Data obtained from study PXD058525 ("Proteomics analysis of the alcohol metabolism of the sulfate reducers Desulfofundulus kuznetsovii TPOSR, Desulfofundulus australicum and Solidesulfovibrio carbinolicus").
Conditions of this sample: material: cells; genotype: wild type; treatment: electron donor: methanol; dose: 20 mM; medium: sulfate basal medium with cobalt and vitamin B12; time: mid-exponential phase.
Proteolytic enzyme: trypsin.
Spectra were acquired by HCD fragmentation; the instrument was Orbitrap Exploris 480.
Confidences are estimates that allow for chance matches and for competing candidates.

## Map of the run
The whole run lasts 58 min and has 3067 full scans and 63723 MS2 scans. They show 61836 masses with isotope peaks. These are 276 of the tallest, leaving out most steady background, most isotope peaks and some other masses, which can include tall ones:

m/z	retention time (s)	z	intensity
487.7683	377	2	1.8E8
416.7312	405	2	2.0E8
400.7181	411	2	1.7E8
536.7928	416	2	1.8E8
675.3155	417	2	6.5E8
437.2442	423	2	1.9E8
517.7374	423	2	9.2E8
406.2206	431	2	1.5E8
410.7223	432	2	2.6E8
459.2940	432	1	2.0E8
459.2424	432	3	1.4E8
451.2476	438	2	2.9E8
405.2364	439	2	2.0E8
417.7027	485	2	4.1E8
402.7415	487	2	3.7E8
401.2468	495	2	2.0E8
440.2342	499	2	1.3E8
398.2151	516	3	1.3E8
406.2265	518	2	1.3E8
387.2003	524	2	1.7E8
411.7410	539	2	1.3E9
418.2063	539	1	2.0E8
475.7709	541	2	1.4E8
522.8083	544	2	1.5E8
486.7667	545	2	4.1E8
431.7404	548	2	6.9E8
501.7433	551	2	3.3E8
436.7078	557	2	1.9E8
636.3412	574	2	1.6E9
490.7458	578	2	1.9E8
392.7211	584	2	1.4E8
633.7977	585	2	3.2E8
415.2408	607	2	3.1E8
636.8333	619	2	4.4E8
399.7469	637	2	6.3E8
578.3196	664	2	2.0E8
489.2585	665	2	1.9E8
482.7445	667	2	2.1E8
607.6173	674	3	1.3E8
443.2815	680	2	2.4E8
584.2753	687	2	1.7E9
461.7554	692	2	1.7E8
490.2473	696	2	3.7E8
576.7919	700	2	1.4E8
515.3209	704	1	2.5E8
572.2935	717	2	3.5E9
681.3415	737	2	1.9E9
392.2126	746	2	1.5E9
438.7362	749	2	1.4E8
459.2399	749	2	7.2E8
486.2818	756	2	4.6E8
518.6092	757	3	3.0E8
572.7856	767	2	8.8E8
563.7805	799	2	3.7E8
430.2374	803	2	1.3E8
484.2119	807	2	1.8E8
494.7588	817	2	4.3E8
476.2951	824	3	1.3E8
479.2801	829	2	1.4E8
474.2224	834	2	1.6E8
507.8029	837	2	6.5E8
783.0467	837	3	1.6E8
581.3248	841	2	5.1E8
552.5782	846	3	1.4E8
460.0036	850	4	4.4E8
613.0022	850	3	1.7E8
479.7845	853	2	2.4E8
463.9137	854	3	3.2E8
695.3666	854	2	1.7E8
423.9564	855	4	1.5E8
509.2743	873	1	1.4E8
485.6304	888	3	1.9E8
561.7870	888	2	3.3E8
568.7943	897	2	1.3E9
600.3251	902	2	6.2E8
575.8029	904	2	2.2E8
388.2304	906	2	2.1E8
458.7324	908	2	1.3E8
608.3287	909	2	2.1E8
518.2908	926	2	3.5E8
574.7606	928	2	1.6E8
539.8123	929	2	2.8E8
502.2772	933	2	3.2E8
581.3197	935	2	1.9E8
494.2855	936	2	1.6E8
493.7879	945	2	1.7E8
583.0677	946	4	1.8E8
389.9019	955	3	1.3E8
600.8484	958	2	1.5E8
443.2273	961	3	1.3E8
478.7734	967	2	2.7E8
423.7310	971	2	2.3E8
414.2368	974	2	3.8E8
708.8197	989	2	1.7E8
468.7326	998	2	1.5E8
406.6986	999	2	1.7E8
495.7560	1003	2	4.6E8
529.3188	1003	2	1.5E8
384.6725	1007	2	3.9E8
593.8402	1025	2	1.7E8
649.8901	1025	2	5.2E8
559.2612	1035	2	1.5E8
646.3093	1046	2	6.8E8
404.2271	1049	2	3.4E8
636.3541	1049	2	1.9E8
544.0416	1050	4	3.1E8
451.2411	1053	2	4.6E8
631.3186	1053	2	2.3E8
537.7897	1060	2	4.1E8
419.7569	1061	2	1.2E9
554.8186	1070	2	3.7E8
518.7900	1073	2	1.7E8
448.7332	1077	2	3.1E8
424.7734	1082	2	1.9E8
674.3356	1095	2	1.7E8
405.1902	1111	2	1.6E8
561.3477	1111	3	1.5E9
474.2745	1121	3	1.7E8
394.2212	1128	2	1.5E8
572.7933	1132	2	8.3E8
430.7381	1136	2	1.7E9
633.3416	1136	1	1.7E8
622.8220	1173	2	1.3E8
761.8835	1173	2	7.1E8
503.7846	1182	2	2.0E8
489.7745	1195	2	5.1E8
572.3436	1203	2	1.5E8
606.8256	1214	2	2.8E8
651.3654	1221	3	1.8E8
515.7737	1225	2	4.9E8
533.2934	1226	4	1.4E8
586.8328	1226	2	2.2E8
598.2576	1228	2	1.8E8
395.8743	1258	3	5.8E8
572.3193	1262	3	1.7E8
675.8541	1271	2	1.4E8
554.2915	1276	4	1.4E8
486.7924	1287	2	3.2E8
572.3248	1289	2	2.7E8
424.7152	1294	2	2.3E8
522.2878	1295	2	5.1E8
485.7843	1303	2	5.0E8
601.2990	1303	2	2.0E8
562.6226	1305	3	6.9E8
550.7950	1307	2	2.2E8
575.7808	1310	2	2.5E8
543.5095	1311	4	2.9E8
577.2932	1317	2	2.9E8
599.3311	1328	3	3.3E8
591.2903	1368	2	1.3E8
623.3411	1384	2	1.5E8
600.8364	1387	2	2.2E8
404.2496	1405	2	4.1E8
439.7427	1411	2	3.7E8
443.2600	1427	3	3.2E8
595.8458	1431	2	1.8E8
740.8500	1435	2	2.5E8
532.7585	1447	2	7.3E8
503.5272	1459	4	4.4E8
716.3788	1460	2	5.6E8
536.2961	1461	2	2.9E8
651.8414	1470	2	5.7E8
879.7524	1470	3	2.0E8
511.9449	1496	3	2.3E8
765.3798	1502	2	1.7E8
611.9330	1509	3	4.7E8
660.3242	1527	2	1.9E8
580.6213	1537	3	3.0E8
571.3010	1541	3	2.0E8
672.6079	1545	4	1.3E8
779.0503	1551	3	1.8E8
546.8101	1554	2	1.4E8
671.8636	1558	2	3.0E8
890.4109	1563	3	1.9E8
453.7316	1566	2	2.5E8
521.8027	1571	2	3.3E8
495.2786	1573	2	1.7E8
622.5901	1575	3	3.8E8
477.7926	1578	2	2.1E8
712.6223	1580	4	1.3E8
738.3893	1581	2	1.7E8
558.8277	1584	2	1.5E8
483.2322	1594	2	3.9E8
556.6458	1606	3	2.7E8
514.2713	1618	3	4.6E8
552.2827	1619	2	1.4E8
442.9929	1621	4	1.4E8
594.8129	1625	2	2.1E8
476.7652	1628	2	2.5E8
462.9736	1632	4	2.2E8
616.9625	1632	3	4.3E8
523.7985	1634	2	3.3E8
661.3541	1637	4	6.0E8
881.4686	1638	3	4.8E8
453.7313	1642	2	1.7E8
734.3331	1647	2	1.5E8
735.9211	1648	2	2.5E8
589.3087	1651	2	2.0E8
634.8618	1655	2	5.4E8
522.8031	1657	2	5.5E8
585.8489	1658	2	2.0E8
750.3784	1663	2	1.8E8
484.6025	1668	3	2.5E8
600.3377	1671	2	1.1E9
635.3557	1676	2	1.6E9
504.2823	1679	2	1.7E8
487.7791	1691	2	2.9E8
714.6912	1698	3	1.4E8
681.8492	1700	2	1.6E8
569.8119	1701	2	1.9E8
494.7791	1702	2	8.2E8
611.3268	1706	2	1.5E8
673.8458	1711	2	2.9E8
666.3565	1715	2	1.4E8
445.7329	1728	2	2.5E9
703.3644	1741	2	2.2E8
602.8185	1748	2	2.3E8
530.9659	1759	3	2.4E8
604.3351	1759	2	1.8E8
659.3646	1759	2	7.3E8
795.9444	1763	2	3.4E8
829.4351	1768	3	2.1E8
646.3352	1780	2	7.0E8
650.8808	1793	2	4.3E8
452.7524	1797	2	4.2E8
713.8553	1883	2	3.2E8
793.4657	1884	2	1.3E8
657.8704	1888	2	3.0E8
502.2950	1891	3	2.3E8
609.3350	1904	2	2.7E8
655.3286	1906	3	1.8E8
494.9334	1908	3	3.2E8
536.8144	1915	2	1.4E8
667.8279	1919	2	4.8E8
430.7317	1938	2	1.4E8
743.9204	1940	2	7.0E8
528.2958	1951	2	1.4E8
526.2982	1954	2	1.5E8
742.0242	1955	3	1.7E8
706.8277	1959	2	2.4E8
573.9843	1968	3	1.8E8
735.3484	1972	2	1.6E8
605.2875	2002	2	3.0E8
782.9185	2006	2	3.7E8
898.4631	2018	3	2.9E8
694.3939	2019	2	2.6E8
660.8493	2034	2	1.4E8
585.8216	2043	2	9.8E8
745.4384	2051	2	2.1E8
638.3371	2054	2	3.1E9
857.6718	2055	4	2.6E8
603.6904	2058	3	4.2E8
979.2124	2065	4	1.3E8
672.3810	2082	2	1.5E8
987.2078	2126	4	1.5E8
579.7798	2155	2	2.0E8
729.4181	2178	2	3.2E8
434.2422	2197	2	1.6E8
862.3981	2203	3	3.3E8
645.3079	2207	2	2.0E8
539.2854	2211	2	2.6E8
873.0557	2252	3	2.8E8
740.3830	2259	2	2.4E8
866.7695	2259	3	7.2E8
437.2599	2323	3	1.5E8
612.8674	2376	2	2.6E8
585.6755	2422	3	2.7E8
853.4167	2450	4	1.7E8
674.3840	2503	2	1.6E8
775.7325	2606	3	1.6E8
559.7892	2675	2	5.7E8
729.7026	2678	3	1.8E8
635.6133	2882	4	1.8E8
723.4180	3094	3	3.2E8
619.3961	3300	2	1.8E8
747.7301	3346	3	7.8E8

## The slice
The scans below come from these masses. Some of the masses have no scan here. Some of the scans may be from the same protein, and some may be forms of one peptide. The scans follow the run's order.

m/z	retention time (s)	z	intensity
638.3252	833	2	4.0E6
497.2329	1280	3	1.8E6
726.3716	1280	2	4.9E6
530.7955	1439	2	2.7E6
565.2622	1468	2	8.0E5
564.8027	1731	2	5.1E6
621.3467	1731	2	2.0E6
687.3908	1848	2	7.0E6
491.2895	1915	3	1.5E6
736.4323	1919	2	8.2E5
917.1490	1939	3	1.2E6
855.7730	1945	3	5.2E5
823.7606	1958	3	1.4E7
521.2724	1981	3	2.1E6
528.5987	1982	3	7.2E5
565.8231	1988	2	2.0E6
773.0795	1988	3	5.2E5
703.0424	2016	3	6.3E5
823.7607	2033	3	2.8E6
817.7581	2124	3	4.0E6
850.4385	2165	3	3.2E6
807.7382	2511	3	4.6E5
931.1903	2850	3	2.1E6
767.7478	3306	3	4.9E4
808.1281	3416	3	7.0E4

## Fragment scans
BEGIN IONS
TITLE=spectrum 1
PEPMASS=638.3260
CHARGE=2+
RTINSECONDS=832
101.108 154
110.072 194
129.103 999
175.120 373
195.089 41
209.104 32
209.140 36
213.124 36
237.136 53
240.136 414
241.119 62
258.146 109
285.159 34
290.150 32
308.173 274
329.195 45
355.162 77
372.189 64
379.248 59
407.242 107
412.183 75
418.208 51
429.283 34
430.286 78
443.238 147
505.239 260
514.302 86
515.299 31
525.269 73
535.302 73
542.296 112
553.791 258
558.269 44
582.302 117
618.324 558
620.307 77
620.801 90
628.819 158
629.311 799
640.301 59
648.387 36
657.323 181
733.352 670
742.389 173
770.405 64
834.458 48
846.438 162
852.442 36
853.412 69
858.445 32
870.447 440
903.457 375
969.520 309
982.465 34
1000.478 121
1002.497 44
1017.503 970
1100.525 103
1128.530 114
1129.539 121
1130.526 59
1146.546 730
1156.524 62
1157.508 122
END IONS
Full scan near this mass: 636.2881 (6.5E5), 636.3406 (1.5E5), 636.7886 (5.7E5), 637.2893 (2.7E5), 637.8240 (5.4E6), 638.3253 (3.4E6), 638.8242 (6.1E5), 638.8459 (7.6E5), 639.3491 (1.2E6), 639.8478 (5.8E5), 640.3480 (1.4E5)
Peak identities: y1 +R 175.120, y2 +D 290.150, y3 +Q 418.208, y4 +S 505.239, y5 +L 618.324, y6 +D 733.352, y7 +I 846.438, y8 +G 903.457, y9 +N 1017.503, y10 +E 1146.546, b2 +KE 258.146, b3 +N 372.189, b5 +GI 542.296, b6 +D 657.323, b7 +L 770.405, b10 +SQD 1100.525, y9-17 1000.478, y10-18 1128.530, b2-18 240.136, b2-17 241.119, b3-17 355.162, b4-17 412.183, b5-17 525.269, b6-17 640.301, a1 101.108, a5 514.302, precursor-18^2 628.819, precursor-17^2 629.311, internal NGI 285.159, y10-18 isotope 1129.539
Best candidate: KENGIDLSQDR isolated at M+1 (near certain)
Protein: Chaperone protein DnaK (dnaK, A0A4P6HJ80, Solidesulfovibrio carbinolicus)

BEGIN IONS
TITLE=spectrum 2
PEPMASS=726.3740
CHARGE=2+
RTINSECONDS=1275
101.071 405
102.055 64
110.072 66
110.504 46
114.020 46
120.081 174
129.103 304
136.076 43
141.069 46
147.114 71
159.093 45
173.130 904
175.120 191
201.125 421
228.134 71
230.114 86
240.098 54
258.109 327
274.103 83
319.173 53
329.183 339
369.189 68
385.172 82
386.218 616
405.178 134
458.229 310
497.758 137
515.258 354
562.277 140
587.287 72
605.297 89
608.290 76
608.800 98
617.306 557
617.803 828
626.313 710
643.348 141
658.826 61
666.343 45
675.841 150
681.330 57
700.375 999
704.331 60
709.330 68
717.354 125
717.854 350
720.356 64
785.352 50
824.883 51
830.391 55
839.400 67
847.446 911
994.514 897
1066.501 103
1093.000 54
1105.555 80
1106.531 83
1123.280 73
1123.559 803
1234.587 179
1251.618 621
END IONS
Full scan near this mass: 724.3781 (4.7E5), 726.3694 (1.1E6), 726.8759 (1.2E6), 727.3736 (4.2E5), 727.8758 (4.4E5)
Peak identities: y1 +R 175.120, y3 +PN 386.218, y4 +E 515.258, y5 +K 643.348, y6 +G 700.375, y7 +F 847.446, y8 +F 994.514, y8^2 497.758, y9 +E 1123.559, y9^2 562.277, y10 +Q 1251.618, y10^2 626.313, y11^2 +V 675.841, b2 +TV 201.125, b3 +Q 329.183, b4 +E 458.229, b5 +F 605.297, y3-17 369.189, y9-18 1105.555, y9-17 1106.531, y10-17 1234.587, y10-18^2 617.306, y10-17^2 617.803, b5-18 587.287, a2 173.130, precursor-17^2 717.854, internal VQ 228.134, internal QE-28 230.114, internal QE-18 240.098, internal QE 258.109, internal QEF 405.178, Q immonium 101.071, E immonium 102.055, F immonium 120.081
Best candidate: TVQEFFGKEPNR (near certain)
Protein: Chaperone protein DnaK (dnaK, A0A4P6HJ80, Solidesulfovibrio carbinolicus)

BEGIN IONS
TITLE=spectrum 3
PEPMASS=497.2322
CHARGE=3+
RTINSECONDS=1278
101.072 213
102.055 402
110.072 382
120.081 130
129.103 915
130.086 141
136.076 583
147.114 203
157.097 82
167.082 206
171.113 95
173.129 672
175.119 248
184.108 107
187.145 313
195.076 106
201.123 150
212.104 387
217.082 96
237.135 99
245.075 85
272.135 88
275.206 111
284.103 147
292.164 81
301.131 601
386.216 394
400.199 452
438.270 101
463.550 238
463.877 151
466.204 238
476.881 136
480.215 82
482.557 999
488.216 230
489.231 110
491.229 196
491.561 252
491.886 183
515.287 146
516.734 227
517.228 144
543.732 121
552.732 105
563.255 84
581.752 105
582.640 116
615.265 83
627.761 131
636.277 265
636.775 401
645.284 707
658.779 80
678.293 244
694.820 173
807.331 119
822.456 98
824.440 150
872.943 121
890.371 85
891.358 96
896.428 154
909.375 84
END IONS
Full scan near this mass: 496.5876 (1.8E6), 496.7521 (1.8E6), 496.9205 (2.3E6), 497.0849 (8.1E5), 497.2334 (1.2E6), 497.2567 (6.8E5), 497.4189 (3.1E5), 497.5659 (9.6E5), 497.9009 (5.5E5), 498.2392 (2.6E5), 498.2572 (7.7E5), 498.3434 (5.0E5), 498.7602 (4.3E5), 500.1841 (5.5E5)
Peak identities: y1 +R 175.119, y3 +PN 386.216, y10^2 645.284, y11^2 +V 694.820, y11^3 463.550, b2 +TV 201.123, b8^2 488.216, y2-17 272.135, y10-18^2 636.277, y10-17^2 636.775, b9-18^2 543.732, a2 173.129, precursor-18^3 491.229, Q immonium 101.072, E immonium 102.055, F immonium 120.081, precursor-18^3 isotope 491.561
Best candidate: TVQEFFGKEPNR plus a calcium ion in place of two protons (+37.947 Da), site not determined (toss-up)
Protein: Chaperone protein DnaK (dnaK, A0A4P6HJ80, Solidesulfovibrio carbinolicus), if the peptide is right

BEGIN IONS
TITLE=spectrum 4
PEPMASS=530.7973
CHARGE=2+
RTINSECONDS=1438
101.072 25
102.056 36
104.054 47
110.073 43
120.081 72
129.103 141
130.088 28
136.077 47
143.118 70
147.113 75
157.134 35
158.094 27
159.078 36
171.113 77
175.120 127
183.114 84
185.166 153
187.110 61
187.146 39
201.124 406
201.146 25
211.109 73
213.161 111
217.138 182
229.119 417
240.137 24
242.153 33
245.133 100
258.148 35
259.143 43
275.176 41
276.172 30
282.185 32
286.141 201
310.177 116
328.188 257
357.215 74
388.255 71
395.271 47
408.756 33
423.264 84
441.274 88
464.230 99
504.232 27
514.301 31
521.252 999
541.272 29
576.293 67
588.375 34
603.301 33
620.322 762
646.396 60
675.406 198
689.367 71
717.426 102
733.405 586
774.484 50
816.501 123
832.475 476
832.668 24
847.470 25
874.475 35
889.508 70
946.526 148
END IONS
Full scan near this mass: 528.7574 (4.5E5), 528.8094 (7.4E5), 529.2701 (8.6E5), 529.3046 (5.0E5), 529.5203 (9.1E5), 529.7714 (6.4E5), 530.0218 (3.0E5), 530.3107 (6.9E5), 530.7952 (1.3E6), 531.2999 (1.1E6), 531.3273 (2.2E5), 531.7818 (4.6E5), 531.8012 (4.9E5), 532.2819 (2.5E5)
Peak identities: y1 +R 175.120, y4 +GMT 464.230, y5 +G 521.252, y6 +V 620.322, y7 +L 733.405, y8 +V 832.475, b2 +EV 229.119, b3 +V 328.188, b4 +L 441.274, y1-17 158.094, y2-17 259.143, y6-17 603.301, b2-18 211.109, b3-18 310.177, b4-18 423.264, a1 102.056, a2 201.124, internal VL-28 185.166, internal VL 213.161, M immonium 104.054
Best candidate: EVVLVGGMTR (near certain)
Protein: Chaperone protein DnaK (dnaK, A0A4P6HJ80, Solidesulfovibrio carbinolicus)

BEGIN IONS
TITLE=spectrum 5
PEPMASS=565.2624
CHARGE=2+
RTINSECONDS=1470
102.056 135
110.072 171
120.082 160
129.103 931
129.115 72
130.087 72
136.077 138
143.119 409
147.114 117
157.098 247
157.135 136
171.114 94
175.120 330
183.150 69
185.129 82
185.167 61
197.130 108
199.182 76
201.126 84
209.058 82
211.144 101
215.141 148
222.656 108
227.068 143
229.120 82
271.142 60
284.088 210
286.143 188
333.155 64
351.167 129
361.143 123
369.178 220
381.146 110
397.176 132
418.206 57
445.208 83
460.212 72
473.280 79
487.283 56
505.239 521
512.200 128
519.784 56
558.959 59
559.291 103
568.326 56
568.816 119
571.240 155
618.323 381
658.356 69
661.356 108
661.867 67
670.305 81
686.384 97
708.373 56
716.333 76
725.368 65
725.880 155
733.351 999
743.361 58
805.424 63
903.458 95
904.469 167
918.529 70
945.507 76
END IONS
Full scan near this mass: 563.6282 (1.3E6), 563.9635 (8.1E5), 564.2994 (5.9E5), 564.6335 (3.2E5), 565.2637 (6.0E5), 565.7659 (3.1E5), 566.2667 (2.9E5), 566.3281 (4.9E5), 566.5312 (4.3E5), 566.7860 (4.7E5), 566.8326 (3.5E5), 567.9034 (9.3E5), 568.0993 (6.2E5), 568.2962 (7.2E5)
Peak identities: y1 +R 175.120, y3 +QD 418.206, y4 +S 505.239, y5 +L 618.323, y6 +D 733.351, y8 +GI 903.458, b2 +EN[-17.0265] 227.068, b3 +G 284.088, b4 +I 397.176, b5 +D 512.200, b2-18 209.058, a1 102.056, a4 369.178, internal GID 286.143, R immonium 129.115
Best candidate: EN[-17.0265]GIDLSQDR (likely)
Protein: Chaperone protein DnaK (dnaK, A0A4P6HJ80, Solidesulfovibrio carbinolicus), if the peptide is right

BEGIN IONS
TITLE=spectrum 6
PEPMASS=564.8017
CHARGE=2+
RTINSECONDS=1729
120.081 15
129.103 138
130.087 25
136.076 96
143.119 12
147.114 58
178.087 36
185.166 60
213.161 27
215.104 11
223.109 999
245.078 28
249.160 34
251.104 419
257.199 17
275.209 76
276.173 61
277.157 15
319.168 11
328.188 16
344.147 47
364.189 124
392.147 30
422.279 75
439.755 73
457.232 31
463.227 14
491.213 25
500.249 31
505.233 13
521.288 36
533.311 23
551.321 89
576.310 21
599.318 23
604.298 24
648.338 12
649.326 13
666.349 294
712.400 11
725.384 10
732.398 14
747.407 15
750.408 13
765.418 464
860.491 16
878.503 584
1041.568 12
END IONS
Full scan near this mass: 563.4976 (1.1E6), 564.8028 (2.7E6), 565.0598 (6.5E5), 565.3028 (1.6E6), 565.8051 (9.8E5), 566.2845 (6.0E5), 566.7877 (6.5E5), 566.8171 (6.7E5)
Peak identities: y1 +K 147.114, y2 +K 275.209, y3 +F 422.279, y4 +E 551.321, y5 +D 666.349, y6 +V 765.418, y7 +L 878.503, y7^2 439.755, y8 +Y 1041.568, y8^2 521.288, b2 +SY 251.104, b3 +L 364.189, y1-18 129.103, y1-17 130.087, y2-18 257.199, y4-18 533.311, y5-18 648.338, y5-17 649.326, y6-18 747.407, y7-18 860.491, a2 223.109, internal LV-28 185.166, internal LV 213.161, internal VD 215.104, internal DE 245.078, internal YL-28 249.160, internal FK 276.173, internal YL 277.157, internal LVD 328.188, internal VDE 344.147, internal DEF 392.147, internal LVDE 457.232, internal VDEF 491.213, F immonium 120.081, Y immonium 136.076
Best candidate: SYLVDEFKK (near certain)
Protein: Chaperone protein DnaK (dnaK, A0A4P6HJ80, Solidesulfovibrio carbinolicus)

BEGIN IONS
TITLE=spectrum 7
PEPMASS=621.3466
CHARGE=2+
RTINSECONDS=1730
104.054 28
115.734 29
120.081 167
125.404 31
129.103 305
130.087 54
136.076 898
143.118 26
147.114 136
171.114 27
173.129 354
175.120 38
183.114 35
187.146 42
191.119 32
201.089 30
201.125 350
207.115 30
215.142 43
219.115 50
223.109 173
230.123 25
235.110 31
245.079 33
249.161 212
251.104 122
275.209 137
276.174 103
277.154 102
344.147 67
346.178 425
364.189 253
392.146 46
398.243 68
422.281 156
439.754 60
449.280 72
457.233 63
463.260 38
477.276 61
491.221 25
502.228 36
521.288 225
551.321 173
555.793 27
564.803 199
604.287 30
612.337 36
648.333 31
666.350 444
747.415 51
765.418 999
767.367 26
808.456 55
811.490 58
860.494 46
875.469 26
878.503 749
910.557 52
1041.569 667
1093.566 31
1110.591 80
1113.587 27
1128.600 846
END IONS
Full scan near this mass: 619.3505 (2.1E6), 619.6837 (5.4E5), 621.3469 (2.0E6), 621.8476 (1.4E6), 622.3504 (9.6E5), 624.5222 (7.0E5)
Compared with scan 6, the neutral mass is about 113.09 Da heavier. The two peak together, so the shorter may have broken off the longer in the ion source. The peaks in common include that scan's y3, y4, y5, y6, y7, y7^2, y8 and y8^2. Shifted by that mass: scan 6's b2 to 364.189 (b3 here), b3 to 477.276 (b4 here).
Peak identities: y1 +K 147.114, y2 +K 275.209, y3 +F 422.281, y4 +E 551.321, y5 +D 666.350, y6 +V 765.418, y7 +L 878.503, y7^2 439.754, y8 +Y 1041.569, y8^2 521.288, y9 +S 1128.600, y9^2 564.803, b2 +IS 201.125, b3 +Y 364.189, b4 +L 477.276, y1-18 129.103, y1-17 130.087, y5-18 648.333, y6-18 747.415, y7-18 860.494, y9-18 1110.591, y9-18^2 555.793, b2-18 183.114, b3-18 346.178, a2 173.129, a4 449.280, precursor-18^2 612.337, internal SY-28 223.109, internal DE 245.079, internal YL-28 249.161, internal SY 251.104, internal FK 276.174, internal YL 277.154, internal VDE 344.147, internal DEF 392.146, internal LVDE 457.233, internal SYLV 463.260, F immonium 120.081, Y immonium 136.076
Best candidate: ISYLVDEFKK (near certain)
Protein: Chaperone protein DnaK (dnaK, A0A4P6HJ80, Solidesulfovibrio carbinolicus)

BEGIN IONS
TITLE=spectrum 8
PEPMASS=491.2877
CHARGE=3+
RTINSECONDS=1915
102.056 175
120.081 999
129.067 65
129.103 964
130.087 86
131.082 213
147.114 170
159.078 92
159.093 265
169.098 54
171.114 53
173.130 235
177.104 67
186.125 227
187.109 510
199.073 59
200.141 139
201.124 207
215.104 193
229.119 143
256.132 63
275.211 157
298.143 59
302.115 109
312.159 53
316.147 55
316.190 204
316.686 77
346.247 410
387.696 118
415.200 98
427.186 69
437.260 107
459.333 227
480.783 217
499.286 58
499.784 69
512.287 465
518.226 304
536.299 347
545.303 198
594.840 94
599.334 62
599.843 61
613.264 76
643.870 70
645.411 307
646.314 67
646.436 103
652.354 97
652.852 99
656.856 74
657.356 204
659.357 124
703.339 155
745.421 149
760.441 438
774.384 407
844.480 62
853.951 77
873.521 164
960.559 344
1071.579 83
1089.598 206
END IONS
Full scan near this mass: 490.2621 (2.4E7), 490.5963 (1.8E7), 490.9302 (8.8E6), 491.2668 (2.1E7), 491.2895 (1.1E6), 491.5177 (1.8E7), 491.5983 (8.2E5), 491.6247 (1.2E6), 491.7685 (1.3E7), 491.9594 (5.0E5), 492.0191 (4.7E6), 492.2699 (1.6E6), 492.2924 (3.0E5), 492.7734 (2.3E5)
Peak identities: y6 745.421, y7 +V 844.480, y11^2 643.870, b2 +GK 186.125, b2-17 169.098, E immonium 102.056
Best candidate: GKLESLVDDLVKR (toss-up)
Protein: Chaperone protein DnaK (dnaK, A0A4P6HJ80, Solidesulfovibrio carbinolicus), if the peptide is right
Probably co-isolated: AGKPTGFDVESLDWIAKK (4+), giving b2 129.067, y1 147.114, y3 346.247, y5 645.411, y6 760.441, b8 774.384, y7 873.521, y9 1089.598

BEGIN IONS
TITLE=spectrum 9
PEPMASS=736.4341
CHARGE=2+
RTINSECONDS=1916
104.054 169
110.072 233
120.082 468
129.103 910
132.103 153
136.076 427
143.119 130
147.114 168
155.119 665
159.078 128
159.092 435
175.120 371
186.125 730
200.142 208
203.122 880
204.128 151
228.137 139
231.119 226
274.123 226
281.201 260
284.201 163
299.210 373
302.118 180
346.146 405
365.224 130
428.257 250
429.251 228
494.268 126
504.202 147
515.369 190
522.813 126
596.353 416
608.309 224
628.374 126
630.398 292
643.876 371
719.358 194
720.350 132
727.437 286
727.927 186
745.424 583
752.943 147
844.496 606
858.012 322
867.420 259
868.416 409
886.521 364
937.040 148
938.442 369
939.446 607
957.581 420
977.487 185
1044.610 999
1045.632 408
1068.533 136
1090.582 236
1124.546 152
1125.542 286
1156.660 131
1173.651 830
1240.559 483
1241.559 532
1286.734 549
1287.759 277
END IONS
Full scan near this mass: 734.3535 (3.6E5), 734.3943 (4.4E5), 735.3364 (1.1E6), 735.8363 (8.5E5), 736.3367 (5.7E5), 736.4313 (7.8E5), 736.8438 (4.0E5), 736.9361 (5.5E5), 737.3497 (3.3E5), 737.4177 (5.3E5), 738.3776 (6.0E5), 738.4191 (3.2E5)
Peak identities: y1 +R 175.120, y4 +LVK 515.369, y5 +D 630.398, y6 +D 745.424, y7 +V 844.496, y8 +L 957.581, y9 +S 1044.610, y9^2 522.813, y10 +E 1173.651, y11 +L 1286.734, y11^2 643.876, b2 +GK 186.125, b3 +L 299.210, b4 +E 428.257, b6 +SL 628.374, b7 +V 727.437, b3-18 281.201, precursor-17^2 727.927
Best candidate: GKLESLVDDLVKR (near certain)
Protein: Chaperone protein DnaK (dnaK, A0A4P6HJ80, Solidesulfovibrio carbinolicus)

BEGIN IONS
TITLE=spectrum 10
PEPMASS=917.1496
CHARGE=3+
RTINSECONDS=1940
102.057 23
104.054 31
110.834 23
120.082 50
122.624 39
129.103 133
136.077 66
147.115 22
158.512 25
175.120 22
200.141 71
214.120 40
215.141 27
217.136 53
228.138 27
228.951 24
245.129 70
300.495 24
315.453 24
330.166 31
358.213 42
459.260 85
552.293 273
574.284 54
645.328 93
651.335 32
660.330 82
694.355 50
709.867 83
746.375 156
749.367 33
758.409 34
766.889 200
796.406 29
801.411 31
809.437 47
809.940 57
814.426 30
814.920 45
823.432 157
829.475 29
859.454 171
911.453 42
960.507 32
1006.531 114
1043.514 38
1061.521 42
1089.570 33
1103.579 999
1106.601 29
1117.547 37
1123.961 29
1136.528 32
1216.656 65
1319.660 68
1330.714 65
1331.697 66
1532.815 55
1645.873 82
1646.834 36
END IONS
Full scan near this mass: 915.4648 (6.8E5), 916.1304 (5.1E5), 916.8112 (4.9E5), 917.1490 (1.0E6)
Peak identities: y1 +K 147.115, y5 459.260, y6 +D 574.284, y7 +A 645.328, y8 +T 746.375, y9 +I 859.454, y10 +F 1006.531, y11 +P 1103.579, y11^2 552.293, y12 +L 1216.656, y13 +N 1330.714, b2 +AK 200.141, b8 829.475, b9 +M 960.507, b10 +E 1089.570, b12 +TE 1319.660, b12^2 660.330, b13^2 +V 709.867, b14^2 +N 766.889, b15 +L 1645.873, b15^2 823.432, y1-18 129.103, b12-18^2 651.335, b15-18^2 814.426, b15-17^2 814.920, internal VN 214.120, internal IT 215.141, internal PF-28 217.136, internal NL 228.138, internal PF 245.129, internal ELS 330.166, internal LPF 358.213, E immonium 102.057, M immonium 104.054, F immonium 120.082
Best candidate: AKKELSTAMETEVNLPFITADASGPK isolated at M+1 (near certain)
Protein: Chaperone protein DnaK (dnaK, A0A4P6HJ80, Solidesulfovibrio carbinolicus)

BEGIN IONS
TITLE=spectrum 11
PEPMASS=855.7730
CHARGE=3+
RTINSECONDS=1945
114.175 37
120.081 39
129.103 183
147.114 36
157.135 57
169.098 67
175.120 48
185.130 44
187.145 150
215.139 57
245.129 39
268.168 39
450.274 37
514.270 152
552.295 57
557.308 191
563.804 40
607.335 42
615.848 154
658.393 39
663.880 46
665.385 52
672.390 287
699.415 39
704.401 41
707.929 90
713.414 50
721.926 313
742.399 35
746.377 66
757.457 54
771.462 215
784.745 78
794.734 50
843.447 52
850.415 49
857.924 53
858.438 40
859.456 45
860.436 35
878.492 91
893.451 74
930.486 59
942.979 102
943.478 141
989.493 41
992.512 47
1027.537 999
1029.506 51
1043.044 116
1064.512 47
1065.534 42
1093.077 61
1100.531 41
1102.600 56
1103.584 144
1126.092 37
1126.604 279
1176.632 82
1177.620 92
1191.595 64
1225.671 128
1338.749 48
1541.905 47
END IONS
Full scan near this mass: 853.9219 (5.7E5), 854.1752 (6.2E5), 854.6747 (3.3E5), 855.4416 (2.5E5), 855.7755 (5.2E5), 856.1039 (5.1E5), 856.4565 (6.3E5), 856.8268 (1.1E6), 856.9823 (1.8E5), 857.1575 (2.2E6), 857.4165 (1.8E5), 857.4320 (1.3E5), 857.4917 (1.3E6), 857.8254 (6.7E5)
Peak identities: y1 +K 147.114, y8 746.377, y9 +I 859.456, y11 +PF 1103.584, y11^2 552.295, y1-18 129.103, y10-17 989.493, b9-64 943.478, F immonium 120.081
Best candidate: KELSTAM[+15.9949]ETEVNLPFITADASGPK (toss-up)
Protein: Chaperone protein DnaK (dnaK, A0A4P6HJ80, Solidesulfovibrio carbinolicus), if the peptide is right

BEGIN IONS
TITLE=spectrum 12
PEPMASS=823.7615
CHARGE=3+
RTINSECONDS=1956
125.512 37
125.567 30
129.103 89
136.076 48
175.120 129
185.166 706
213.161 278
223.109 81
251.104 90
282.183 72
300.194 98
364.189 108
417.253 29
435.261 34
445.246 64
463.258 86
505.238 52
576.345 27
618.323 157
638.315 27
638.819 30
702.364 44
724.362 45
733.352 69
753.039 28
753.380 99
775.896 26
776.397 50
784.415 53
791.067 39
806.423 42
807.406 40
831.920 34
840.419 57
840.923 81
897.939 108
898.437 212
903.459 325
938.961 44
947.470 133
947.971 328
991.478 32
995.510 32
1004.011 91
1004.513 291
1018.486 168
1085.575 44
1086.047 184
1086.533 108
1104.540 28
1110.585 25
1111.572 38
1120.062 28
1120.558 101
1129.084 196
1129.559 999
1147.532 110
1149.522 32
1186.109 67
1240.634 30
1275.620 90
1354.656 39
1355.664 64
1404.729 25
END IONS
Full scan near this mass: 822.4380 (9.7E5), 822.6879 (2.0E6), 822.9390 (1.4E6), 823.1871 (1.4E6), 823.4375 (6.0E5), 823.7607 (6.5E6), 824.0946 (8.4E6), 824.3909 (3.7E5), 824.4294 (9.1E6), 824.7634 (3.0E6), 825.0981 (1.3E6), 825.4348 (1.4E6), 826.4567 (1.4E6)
Peak identities: y1 +R 175.120, y4 +SQD 505.238, y5 +L 618.323, y6 +D 733.352, y8 +GI 903.459, y9 +N[+0.9840] 1018.486, y10 +E 1147.532, y11 +K 1275.620, y11^2 638.315, y12^2 +K 702.364, y13^2 +F 775.896, y14^2 +E 840.419, y15^2 +D 897.939, y16^2 +V 947.470, y17^2 +L 1004.011, y19^3 +SY 753.039, b2 +VI 213.161, b3 +S 300.194, b4 +Y 463.258, b5 +L 576.345, y16-17^2 938.961, y19-18^2 1120.062, b3-18 282.183, b4-18 445.246, a2 185.166, a4 435.261, internal SY-28 223.109, internal SY 251.104, internal ISY 364.189, Y immonium 136.076, y11^2 isotope 638.819, y14^2 isotope 840.923, y15^2 isotope 898.437
Best candidate: VISYLVDEFKKEN[+0.9840]GIDLSQDR (near certain)
Protein: Chaperone protein DnaK (dnaK, A0A4P6HJ80, Solidesulfovibrio carbinolicus)

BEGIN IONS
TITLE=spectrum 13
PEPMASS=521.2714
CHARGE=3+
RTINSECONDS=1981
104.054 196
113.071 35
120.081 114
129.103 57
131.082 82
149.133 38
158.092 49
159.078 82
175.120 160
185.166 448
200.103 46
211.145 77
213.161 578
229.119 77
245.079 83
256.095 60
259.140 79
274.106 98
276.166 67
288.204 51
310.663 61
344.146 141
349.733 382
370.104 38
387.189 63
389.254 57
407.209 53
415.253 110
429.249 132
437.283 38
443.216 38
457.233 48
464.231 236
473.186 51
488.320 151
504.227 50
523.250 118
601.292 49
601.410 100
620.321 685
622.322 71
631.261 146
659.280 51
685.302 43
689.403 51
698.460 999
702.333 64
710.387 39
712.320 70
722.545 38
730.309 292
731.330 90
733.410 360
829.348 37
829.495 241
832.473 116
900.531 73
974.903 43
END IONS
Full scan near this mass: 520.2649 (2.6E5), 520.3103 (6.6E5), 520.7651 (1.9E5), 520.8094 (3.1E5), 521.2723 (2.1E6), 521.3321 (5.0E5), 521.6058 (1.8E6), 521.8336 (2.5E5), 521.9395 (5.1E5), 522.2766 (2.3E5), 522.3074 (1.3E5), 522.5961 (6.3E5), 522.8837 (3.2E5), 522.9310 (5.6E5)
Against scan 4, this peptide measures about 501.21 Da heavier. Recurring here: that scan's y1, y4, y6, y7 and y8.
Peak identities: y1 +R 175.120, y2 +T 276.166, y3 +M 407.209, y4 +G 464.231, y6 +VG 620.321, y6^2 310.663, y7 +L 733.410, y8 +V 832.473, b2 +AS 159.078, b3 +D 274.106, b4 +I 387.189, b6 +DE 631.261, y1-17 158.092, y2-17 259.140, y5-17 504.227, b3-18 256.095, b7-18 712.320, a2 131.082, internal DID 344.146, internal DEVV 443.216, internal IDEV 457.233, internal DIDE 473.186, M immonium 104.054
Best candidate: ASDIDEVVLVGGMTR (near certain)
Protein: Chaperone protein DnaK (dnaK, A0A4P6HJ80, Solidesulfovibrio carbinolicus)
Probably co-isolated: VLMPLVITR (2+), giving b2 213.161, y3 389.254, y4 488.320, y5 601.410, y6 698.460, y7 829.495

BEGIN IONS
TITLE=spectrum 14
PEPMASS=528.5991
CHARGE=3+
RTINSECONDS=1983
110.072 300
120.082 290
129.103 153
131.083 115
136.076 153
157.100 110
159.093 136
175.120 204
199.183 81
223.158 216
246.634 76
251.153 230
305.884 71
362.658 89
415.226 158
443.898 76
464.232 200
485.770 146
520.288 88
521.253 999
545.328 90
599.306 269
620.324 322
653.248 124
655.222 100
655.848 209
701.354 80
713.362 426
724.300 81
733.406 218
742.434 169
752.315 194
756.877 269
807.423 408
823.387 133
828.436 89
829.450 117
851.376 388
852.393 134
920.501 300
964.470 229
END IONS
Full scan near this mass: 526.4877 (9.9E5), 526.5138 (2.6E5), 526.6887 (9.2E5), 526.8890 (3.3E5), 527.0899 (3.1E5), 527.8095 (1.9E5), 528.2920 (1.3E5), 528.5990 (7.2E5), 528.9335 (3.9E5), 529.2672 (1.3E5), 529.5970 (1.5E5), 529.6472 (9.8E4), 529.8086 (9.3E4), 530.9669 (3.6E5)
Compared with scan 13, the neutral mass is about 21.98 Da heavier. The peaks in common include scan 13's y1, y4, y6 and y7. Moved by the same mass: scan 13's b6 to 653.248.
Peak identities: y1 +R 175.120, y4 +GMT 464.232, y5 +G 521.253, y6 +V 620.324, y7 +L 733.406, y11^2 599.306, y12^2 +I 655.848, y13^2 +D 713.362, y14^2 +S 756.877, b6 653.248, b7 +V 752.315, b8 +V 851.376, b9 +L 964.470, a2 131.083, a8 823.387, internal VG-28 129.103, internal VG 157.100
Best candidate: ASDIDEVVLVGGMTR and a sodium ion in place of a proton (+21.982 Da), position not fixed by the fragments (very likely)
Protein: Chaperone protein DnaK (dnaK, A0A4P6HJ80, Solidesulfovibrio carbinolicus)

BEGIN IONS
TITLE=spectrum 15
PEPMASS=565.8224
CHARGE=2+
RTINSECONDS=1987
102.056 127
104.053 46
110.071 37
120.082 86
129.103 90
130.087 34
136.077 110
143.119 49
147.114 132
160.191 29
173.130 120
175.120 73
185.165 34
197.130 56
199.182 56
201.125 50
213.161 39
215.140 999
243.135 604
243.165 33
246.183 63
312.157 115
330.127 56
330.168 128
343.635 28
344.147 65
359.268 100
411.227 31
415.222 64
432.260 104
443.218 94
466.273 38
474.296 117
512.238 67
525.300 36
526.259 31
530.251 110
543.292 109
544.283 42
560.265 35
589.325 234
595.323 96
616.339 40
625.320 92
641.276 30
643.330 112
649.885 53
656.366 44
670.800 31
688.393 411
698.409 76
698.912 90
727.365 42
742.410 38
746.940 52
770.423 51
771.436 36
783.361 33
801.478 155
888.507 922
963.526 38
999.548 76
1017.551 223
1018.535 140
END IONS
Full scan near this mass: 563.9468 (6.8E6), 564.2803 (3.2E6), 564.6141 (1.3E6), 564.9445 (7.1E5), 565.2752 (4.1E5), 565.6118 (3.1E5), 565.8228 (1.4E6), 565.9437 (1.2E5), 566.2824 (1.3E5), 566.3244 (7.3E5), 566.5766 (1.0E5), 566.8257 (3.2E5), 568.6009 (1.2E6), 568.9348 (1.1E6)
Peak identities: y1 +K 147.114, y2 +V 246.183, y3 +L 359.268, y4 +D 474.296, y5 +D 589.325, y6 +V 688.393, y7 +L 801.478, y8 +S 888.507, y9 +E 1017.551, b2 +LE 243.135, b3 +S 330.168, y1-18 129.103, y1-17 130.087, y9-18 999.548, b3-18 312.157, a2 215.140, internal SL-28 173.130, internal LV-28 185.165, internal SL 201.125, internal LV 213.161, internal DDL 344.147, internal SLVD 415.222, internal LVDD 443.218, E immonium 102.056
Best candidate: LESLVDDLVK (near certain)
Protein: Chaperone protein DnaK (dnaK, A0A4P6HJ80, Solidesulfovibrio carbinolicus)

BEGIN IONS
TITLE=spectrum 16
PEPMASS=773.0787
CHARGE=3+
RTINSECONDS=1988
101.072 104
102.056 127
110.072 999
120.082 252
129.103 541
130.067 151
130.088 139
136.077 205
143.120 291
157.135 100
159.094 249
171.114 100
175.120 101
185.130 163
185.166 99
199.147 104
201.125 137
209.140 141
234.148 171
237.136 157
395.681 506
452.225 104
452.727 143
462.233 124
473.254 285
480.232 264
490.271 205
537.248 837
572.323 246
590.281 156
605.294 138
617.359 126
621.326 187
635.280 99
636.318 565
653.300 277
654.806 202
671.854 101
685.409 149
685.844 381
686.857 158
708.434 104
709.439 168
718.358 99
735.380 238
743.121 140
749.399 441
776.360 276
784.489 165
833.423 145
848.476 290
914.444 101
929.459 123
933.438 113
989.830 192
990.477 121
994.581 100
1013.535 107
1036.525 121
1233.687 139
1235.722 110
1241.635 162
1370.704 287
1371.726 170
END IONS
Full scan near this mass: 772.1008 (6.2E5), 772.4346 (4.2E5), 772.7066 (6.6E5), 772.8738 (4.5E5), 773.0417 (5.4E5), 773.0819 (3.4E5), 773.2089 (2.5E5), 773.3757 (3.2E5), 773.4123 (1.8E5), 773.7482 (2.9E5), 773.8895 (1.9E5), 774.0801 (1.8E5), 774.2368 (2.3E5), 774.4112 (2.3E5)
Peak identities: y1 +R 175.120, y4 +GM[+15.9949]T 480.232, y5 +G 537.248, y6 +V 636.318, y7 +L 749.399, y8 +V 848.476, b2 +AL 185.130, b11 1013.535, b13 +ID 1241.635, b13^2 621.326, b14 +E 1370.704, b14^2 685.844, b15^2 +V 735.380, y6-64 572.323, a2 157.135, E immonium 102.056
Best candidate: ALADAGLKASDIDEVVLVGGM[+15.9949]TR (very likely)
Protein: Chaperone protein DnaK (dnaK, A0A4P6HJ80, Solidesulfovibrio carbinolicus)

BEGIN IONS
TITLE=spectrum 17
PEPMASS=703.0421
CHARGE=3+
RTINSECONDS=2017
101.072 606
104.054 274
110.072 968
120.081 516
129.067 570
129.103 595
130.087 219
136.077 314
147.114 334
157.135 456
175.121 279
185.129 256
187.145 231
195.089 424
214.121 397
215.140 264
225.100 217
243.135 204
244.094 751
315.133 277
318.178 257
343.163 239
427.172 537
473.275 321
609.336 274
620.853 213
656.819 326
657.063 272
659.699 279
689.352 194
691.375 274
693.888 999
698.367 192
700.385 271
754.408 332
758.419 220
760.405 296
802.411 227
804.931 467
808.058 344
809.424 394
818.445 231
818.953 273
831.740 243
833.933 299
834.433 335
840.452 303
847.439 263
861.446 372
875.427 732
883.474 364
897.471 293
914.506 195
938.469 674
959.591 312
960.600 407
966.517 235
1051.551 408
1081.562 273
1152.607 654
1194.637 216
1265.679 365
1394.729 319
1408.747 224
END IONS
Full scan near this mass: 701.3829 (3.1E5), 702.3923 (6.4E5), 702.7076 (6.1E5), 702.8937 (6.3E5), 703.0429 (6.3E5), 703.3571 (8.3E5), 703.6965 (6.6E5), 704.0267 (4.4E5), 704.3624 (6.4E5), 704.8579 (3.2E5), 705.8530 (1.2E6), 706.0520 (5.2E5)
Peak identities: y1 +K 147.114, y7 758.419, y9 +AH 966.517, y10 +D 1081.562, y11 +L 1194.637, y13 +TI 1408.747, y15^2 +VQ 818.445, b2 +VN 214.121, b3 +E 343.163, b15^2 802.411, y1-18 129.103, y1-17 130.087, y14-17^2 760.405, y17-17^2 938.469, Q immonium 101.072, H immonium 110.072, y15^2 isotope 818.953
Best candidate: VNEQVQTILDAHTGPWGIK isolated at M+1 (very likely)

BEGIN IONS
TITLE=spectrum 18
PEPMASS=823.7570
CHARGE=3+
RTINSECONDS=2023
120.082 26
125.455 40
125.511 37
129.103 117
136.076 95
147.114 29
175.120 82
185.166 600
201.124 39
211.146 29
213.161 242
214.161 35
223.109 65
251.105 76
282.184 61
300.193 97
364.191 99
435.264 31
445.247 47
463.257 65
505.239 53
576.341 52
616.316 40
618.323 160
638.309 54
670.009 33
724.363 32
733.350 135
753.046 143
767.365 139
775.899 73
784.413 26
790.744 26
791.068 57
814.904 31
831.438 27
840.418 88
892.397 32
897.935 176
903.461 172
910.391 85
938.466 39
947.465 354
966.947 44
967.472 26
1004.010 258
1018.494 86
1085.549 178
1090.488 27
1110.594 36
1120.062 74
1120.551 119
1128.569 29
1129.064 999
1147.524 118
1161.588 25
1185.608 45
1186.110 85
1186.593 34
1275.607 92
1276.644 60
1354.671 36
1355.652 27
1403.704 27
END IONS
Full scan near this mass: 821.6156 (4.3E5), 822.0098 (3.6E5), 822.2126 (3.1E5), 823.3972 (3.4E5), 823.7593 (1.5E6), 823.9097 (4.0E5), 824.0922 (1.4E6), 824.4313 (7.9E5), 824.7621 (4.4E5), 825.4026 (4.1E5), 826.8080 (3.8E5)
The same precursor as scan 12. Recurring here: scan 12's y11, y11^2, y13^2, y14^2, y15^2, y16^2, y17^2 and y19^3.
Peak identities: y1 +R 175.120, y4 +SQD 505.239, y5 +L 618.323, y6 +D 733.350, y8 +GI 903.461, y9 +N[+0.9840] 1018.494, y10 +E 1147.524, y11 +K 1275.607, y11^2 638.309, y12 +K 1403.704, y13^2 +F 775.899, y14^2 +E 840.418, y15^2 +D 897.935, y16^2 +V 947.465, y17^2 +L 1004.010, y18^2 +Y 1085.549, y19^2 +S 1129.064, y19^3 753.046, y20^2 +I 1185.608, b2 +VI 213.161, b3 +S 300.193, b4 +Y 463.257, b5 +L 576.341, y16-18^2 938.466, y19-18^2 1120.062, y19-17^2 1120.551, b3-18 282.184, b4-18 445.247, a2 185.166, a4 435.264, internal IS 201.124, internal SY-28 223.109, internal SY 251.105, internal ISY 364.191, F immonium 120.082, Y immonium 136.076, y20^2 isotope 1186.110
Best candidate: VISYLVDEFKKEN[+0.9840]GIDLSQDR (near certain)
Protein: Chaperone protein DnaK (dnaK, A0A4P6HJ80, Solidesulfovibrio carbinolicus)

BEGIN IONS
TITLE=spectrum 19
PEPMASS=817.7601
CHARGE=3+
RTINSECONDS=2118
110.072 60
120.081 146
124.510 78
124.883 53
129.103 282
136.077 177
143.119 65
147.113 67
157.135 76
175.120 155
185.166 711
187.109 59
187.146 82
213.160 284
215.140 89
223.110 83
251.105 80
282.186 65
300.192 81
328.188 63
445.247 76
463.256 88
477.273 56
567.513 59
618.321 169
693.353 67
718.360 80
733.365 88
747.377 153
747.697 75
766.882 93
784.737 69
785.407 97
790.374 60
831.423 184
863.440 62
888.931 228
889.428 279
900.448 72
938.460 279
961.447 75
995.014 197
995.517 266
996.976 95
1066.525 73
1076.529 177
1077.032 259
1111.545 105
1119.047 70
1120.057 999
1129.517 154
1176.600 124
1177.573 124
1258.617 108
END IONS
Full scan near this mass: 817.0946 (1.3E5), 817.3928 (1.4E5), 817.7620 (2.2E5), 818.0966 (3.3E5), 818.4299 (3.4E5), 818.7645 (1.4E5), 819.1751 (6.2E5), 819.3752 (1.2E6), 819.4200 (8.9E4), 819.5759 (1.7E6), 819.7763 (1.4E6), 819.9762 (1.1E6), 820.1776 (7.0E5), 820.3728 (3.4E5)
Against scan 18, the neutral mass is about 17.99 Da lighter. Recurring here: that scan's b2, b3, b4, y1 and y5. Moved by the same mass, divided by the ion's charge: that scan's y10 to 1129.517, y14^2 to 831.423, y15^2 to 888.931, y16^2 to 938.460, y17^2 to 995.014.
Peak identities: y1 +R 175.120, y5 618.321, y10 1129.517, y12^2 +KK 693.353, y13^2 +F 766.882, y14^2 +E 831.423, y15^2 +D 888.931, y16^2 +V 938.460, y17^2 +L 995.014, y18^2 +Y 1076.529, y19^2 +S 1120.057, y20^2 +I 1176.600, b2 +VI 213.160, b3 +S 300.192, b4 +Y 463.256, b9 1066.525, y19-17^2 1111.545, b3-18 282.186, b4-18 445.247, a2 185.166, internal SY-28 223.110, internal SY 251.105, internal LVD 328.188, internal ISYL 477.273, F immonium 120.081, Y immonium 136.077, y15^2 isotope 889.428, y17^2 isotope 995.517, y18^2 isotope 1077.032
Best candidate: VISYLVDEFKKEN[-17.0265]GIDLSQDR (likely)
Protein: Chaperone protein DnaK (dnaK, A0A4P6HJ80, Solidesulfovibrio carbinolicus), if the peptide is right

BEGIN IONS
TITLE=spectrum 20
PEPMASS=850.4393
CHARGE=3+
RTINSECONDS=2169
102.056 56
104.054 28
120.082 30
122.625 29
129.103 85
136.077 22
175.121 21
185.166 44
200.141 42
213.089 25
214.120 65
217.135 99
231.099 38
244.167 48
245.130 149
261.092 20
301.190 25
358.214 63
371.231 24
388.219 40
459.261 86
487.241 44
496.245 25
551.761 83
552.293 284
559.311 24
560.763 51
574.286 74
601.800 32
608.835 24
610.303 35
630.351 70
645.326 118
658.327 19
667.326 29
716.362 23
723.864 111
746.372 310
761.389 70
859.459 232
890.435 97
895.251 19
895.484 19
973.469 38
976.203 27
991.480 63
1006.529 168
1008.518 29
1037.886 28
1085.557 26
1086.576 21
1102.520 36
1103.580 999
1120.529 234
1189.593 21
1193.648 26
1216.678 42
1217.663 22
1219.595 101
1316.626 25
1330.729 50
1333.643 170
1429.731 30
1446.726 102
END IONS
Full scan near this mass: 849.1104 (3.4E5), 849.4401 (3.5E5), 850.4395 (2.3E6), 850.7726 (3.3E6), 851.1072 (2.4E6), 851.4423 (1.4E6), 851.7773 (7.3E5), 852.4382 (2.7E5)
Peak identities: y2 +PK 244.167, y3 +G 301.190, y4 +S 388.219, y5 +A 459.261, y6 +D 574.286, y7 +A 645.326, y8 +T 746.372, y9 +I 859.459, y10 +F 1006.529, y11 +P 1103.580, y11^2 552.293, y12 +L 1216.678, y12^2 608.835, b3 +KEL 371.231, b5 +ST 559.311, b6 +A 630.351, b7 +M 761.389, b8 +E 890.435, b9 +T 991.480, b9^2 496.245, b10 +E 1120.529, b10^2 560.763, b11 +V 1219.595, b11^2 610.303, b12 +N 1333.643, b12^2 667.326, b13 +L 1446.726, b13^2 723.864, y1-18 129.103, y11-18 1085.557, b9-18 973.469, b9-18^2 487.241, b10-18 1102.520, b10-18^2 551.761, b12-17 1316.626, b12-18^2 658.327, internal ET-18 213.089, internal VN 214.120, internal PF-28 217.135, internal ET 231.099, internal PF 245.130, internal ME 261.092, internal LPF 358.214, E immonium 102.056, M immonium 104.054, F immonium 120.082
Best candidate: KELSTAMETEVNLPFITADASGPK (near certain)
Protein: Chaperone protein DnaK (dnaK, A0A4P6HJ80, Solidesulfovibrio carbinolicus)

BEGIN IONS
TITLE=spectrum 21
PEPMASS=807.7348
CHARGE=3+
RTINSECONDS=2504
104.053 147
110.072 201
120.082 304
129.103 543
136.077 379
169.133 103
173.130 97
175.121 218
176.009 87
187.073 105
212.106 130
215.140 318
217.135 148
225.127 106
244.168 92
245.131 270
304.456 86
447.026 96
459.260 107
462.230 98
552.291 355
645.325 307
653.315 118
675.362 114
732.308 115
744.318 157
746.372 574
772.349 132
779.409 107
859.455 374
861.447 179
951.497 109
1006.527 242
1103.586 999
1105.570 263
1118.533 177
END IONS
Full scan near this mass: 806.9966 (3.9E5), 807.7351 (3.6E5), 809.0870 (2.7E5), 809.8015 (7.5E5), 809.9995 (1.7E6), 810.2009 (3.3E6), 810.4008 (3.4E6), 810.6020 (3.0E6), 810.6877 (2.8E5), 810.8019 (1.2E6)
Against scan 20, this peptide measures about 128.11 Da lighter. Shared peaks include scan 20's y2, y5, y7, y8, y9, y10, y11 and y11^2.
Peak identities: y2 +PK 244.168, y5 +ASG 459.260, y7 +AD 645.325, y8 +T 746.372, y9 +I 859.455, y10 +F 1006.527, y11 +P 1103.586, y11^2 552.291, y1-18 129.103, b2-18 225.127, a2 215.140, internal AD 187.073, internal PF-28 217.135, internal PF 245.131, M immonium 104.053, F immonium 120.082
Best candidate: ELSTAMETEVNLPFITADASGPK (very likely)
Protein: Chaperone protein DnaK (dnaK, A0A4P6HJ80, Solidesulfovibrio carbinolicus)

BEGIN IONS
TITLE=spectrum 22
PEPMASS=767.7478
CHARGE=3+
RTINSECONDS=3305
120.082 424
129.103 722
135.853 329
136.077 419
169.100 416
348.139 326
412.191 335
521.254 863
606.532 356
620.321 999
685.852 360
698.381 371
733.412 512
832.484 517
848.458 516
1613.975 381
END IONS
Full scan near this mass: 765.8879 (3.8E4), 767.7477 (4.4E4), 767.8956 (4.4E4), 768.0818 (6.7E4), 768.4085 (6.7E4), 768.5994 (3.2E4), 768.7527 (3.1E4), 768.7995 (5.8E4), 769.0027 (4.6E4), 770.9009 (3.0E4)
Against scan 16, the neutral mass is about 15.99 Da lighter. The peaks in common include scan 16's b14^2. Moved by the same mass: that scan's y5 to 521.254, y6 to 620.321, y7 to 733.412, y8 to 832.484.
Peak identities: y5 521.254, y6 +V 620.321, y7 +L 733.412, y8 +V 832.484, b14^2 685.852
Best candidate: ALADAGLKASDIDEVVLVGGMTR (toss-up)
Protein: Chaperone protein DnaK (dnaK, A0A4P6HJ80, Solidesulfovibrio carbinolicus), if the peptide is right

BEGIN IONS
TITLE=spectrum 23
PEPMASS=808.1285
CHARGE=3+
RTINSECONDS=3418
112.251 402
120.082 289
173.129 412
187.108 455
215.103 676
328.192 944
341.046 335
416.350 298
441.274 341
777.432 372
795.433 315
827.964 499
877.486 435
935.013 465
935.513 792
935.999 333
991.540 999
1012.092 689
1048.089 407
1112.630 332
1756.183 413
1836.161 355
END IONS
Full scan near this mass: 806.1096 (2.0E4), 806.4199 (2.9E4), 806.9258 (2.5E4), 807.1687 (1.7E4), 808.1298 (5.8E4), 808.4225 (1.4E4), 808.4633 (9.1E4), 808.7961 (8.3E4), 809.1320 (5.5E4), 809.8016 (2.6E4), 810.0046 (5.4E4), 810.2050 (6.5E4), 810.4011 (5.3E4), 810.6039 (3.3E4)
Peak identities: y15^2 777.432, y16^2 +T 827.964, y17^2 +V 877.486, y18^2 +D 935.013, y19^2 +L 991.540, y20^2 +L 1048.089, b2 +DV 215.103, b3 +L 328.192, b4 +L 441.274, a2 187.108, F immonium 120.082, y18^2 isotope 935.513
Best candidate: DVLLLDVTPLSLGIETLGGVFTK, carrying a sodium ion in place of a proton (+21.982 Da) at an undetermined site (toss-up)
Protein: Chaperone protein DnaK (dnaK, A0A4P6HJ80, Solidesulfovibrio carbinolicus), if the peptide is right

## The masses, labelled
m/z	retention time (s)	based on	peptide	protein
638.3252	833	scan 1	KENGIDLSQDR isolated at M+1	dnaK
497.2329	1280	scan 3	TVQEFFGKEPNR with a calcium ion in place of two protons (+37.947 Da) (unlocalised) (only a guess)	dnaK, if the peptide is right
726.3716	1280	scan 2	TVQEFFGKEPNR	dnaK
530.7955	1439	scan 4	EVVLVGGMTR	dnaK
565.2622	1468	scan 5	EN[-17.0265]GIDLSQDR (uncertain)	dnaK, if the peptide is right
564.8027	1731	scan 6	SYLVDEFKK	dnaK
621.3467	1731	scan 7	ISYLVDEFKK	dnaK
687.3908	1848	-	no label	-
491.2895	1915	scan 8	GKLESLVDDLVKR (uncertain)	dnaK, if the peptide is right
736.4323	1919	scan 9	GKLESLVDDLVKR	dnaK
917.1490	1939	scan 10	AKKELSTAMETEVNLPFITADASGPK isolated at M+1	dnaK
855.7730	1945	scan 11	KELSTAM[+15.9949]ETEVNLPFITADASGPK (uncertain)	dnaK, if the peptide is right
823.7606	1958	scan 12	VISYLVDEFKKEN[+0.9840]GIDLSQDR	dnaK
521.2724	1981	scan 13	ASDIDEVVLVGGMTR	dnaK
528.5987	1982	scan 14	ASDIDEVVLVGGMTR and a sodium ion in place of a proton (+21.982 Da), position not fixed by the fragments	dnaK
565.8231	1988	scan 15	LESLVDDLVK	dnaK
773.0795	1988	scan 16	ALADAGLKASDIDEVVLVGGM[+15.9949]TR	dnaK
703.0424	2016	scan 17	VNEQVQTILDAHTGPWGIK isolated at M+1	-
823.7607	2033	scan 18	VISYLVDEFKKEN[+0.9840]GIDLSQDR	dnaK
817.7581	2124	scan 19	VISYLVDEFKKEN[-17.0265]GIDLSQDR (uncertain)	dnaK, if the peptide is right
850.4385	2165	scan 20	KELSTAMETEVNLPFITADASGPK	dnaK
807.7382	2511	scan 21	ELSTAMETEVNLPFITADASGPK	dnaK
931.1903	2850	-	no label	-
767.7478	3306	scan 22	ALADAGLKASDIDEVVLVGGMTR (uncertain)	dnaK, if the peptide is right
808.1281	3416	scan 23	DVLLLDVTPLSLGIETLGGVFTK and a sodium ion in place of a proton (+21.982 Da), position not fixed by the fragments (only a guess)	dnaK, if the peptide is right

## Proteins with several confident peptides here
- Scans 1, 2, 4, 6, 7, 9, 10, 12, 13, 14, 15, 16, 18, 20 and 21: 13 peptides of Chaperone protein DnaK (dnaK, A0A4P6HJ80, Solidesulfovibrio carbinolicus). These scans cover residues 229-249, 262-287, 296-308, 316-338 and 345-356 of its 637 residues. Scans 3, 5, 8, 11, 19, 22 and 23 may belong here too.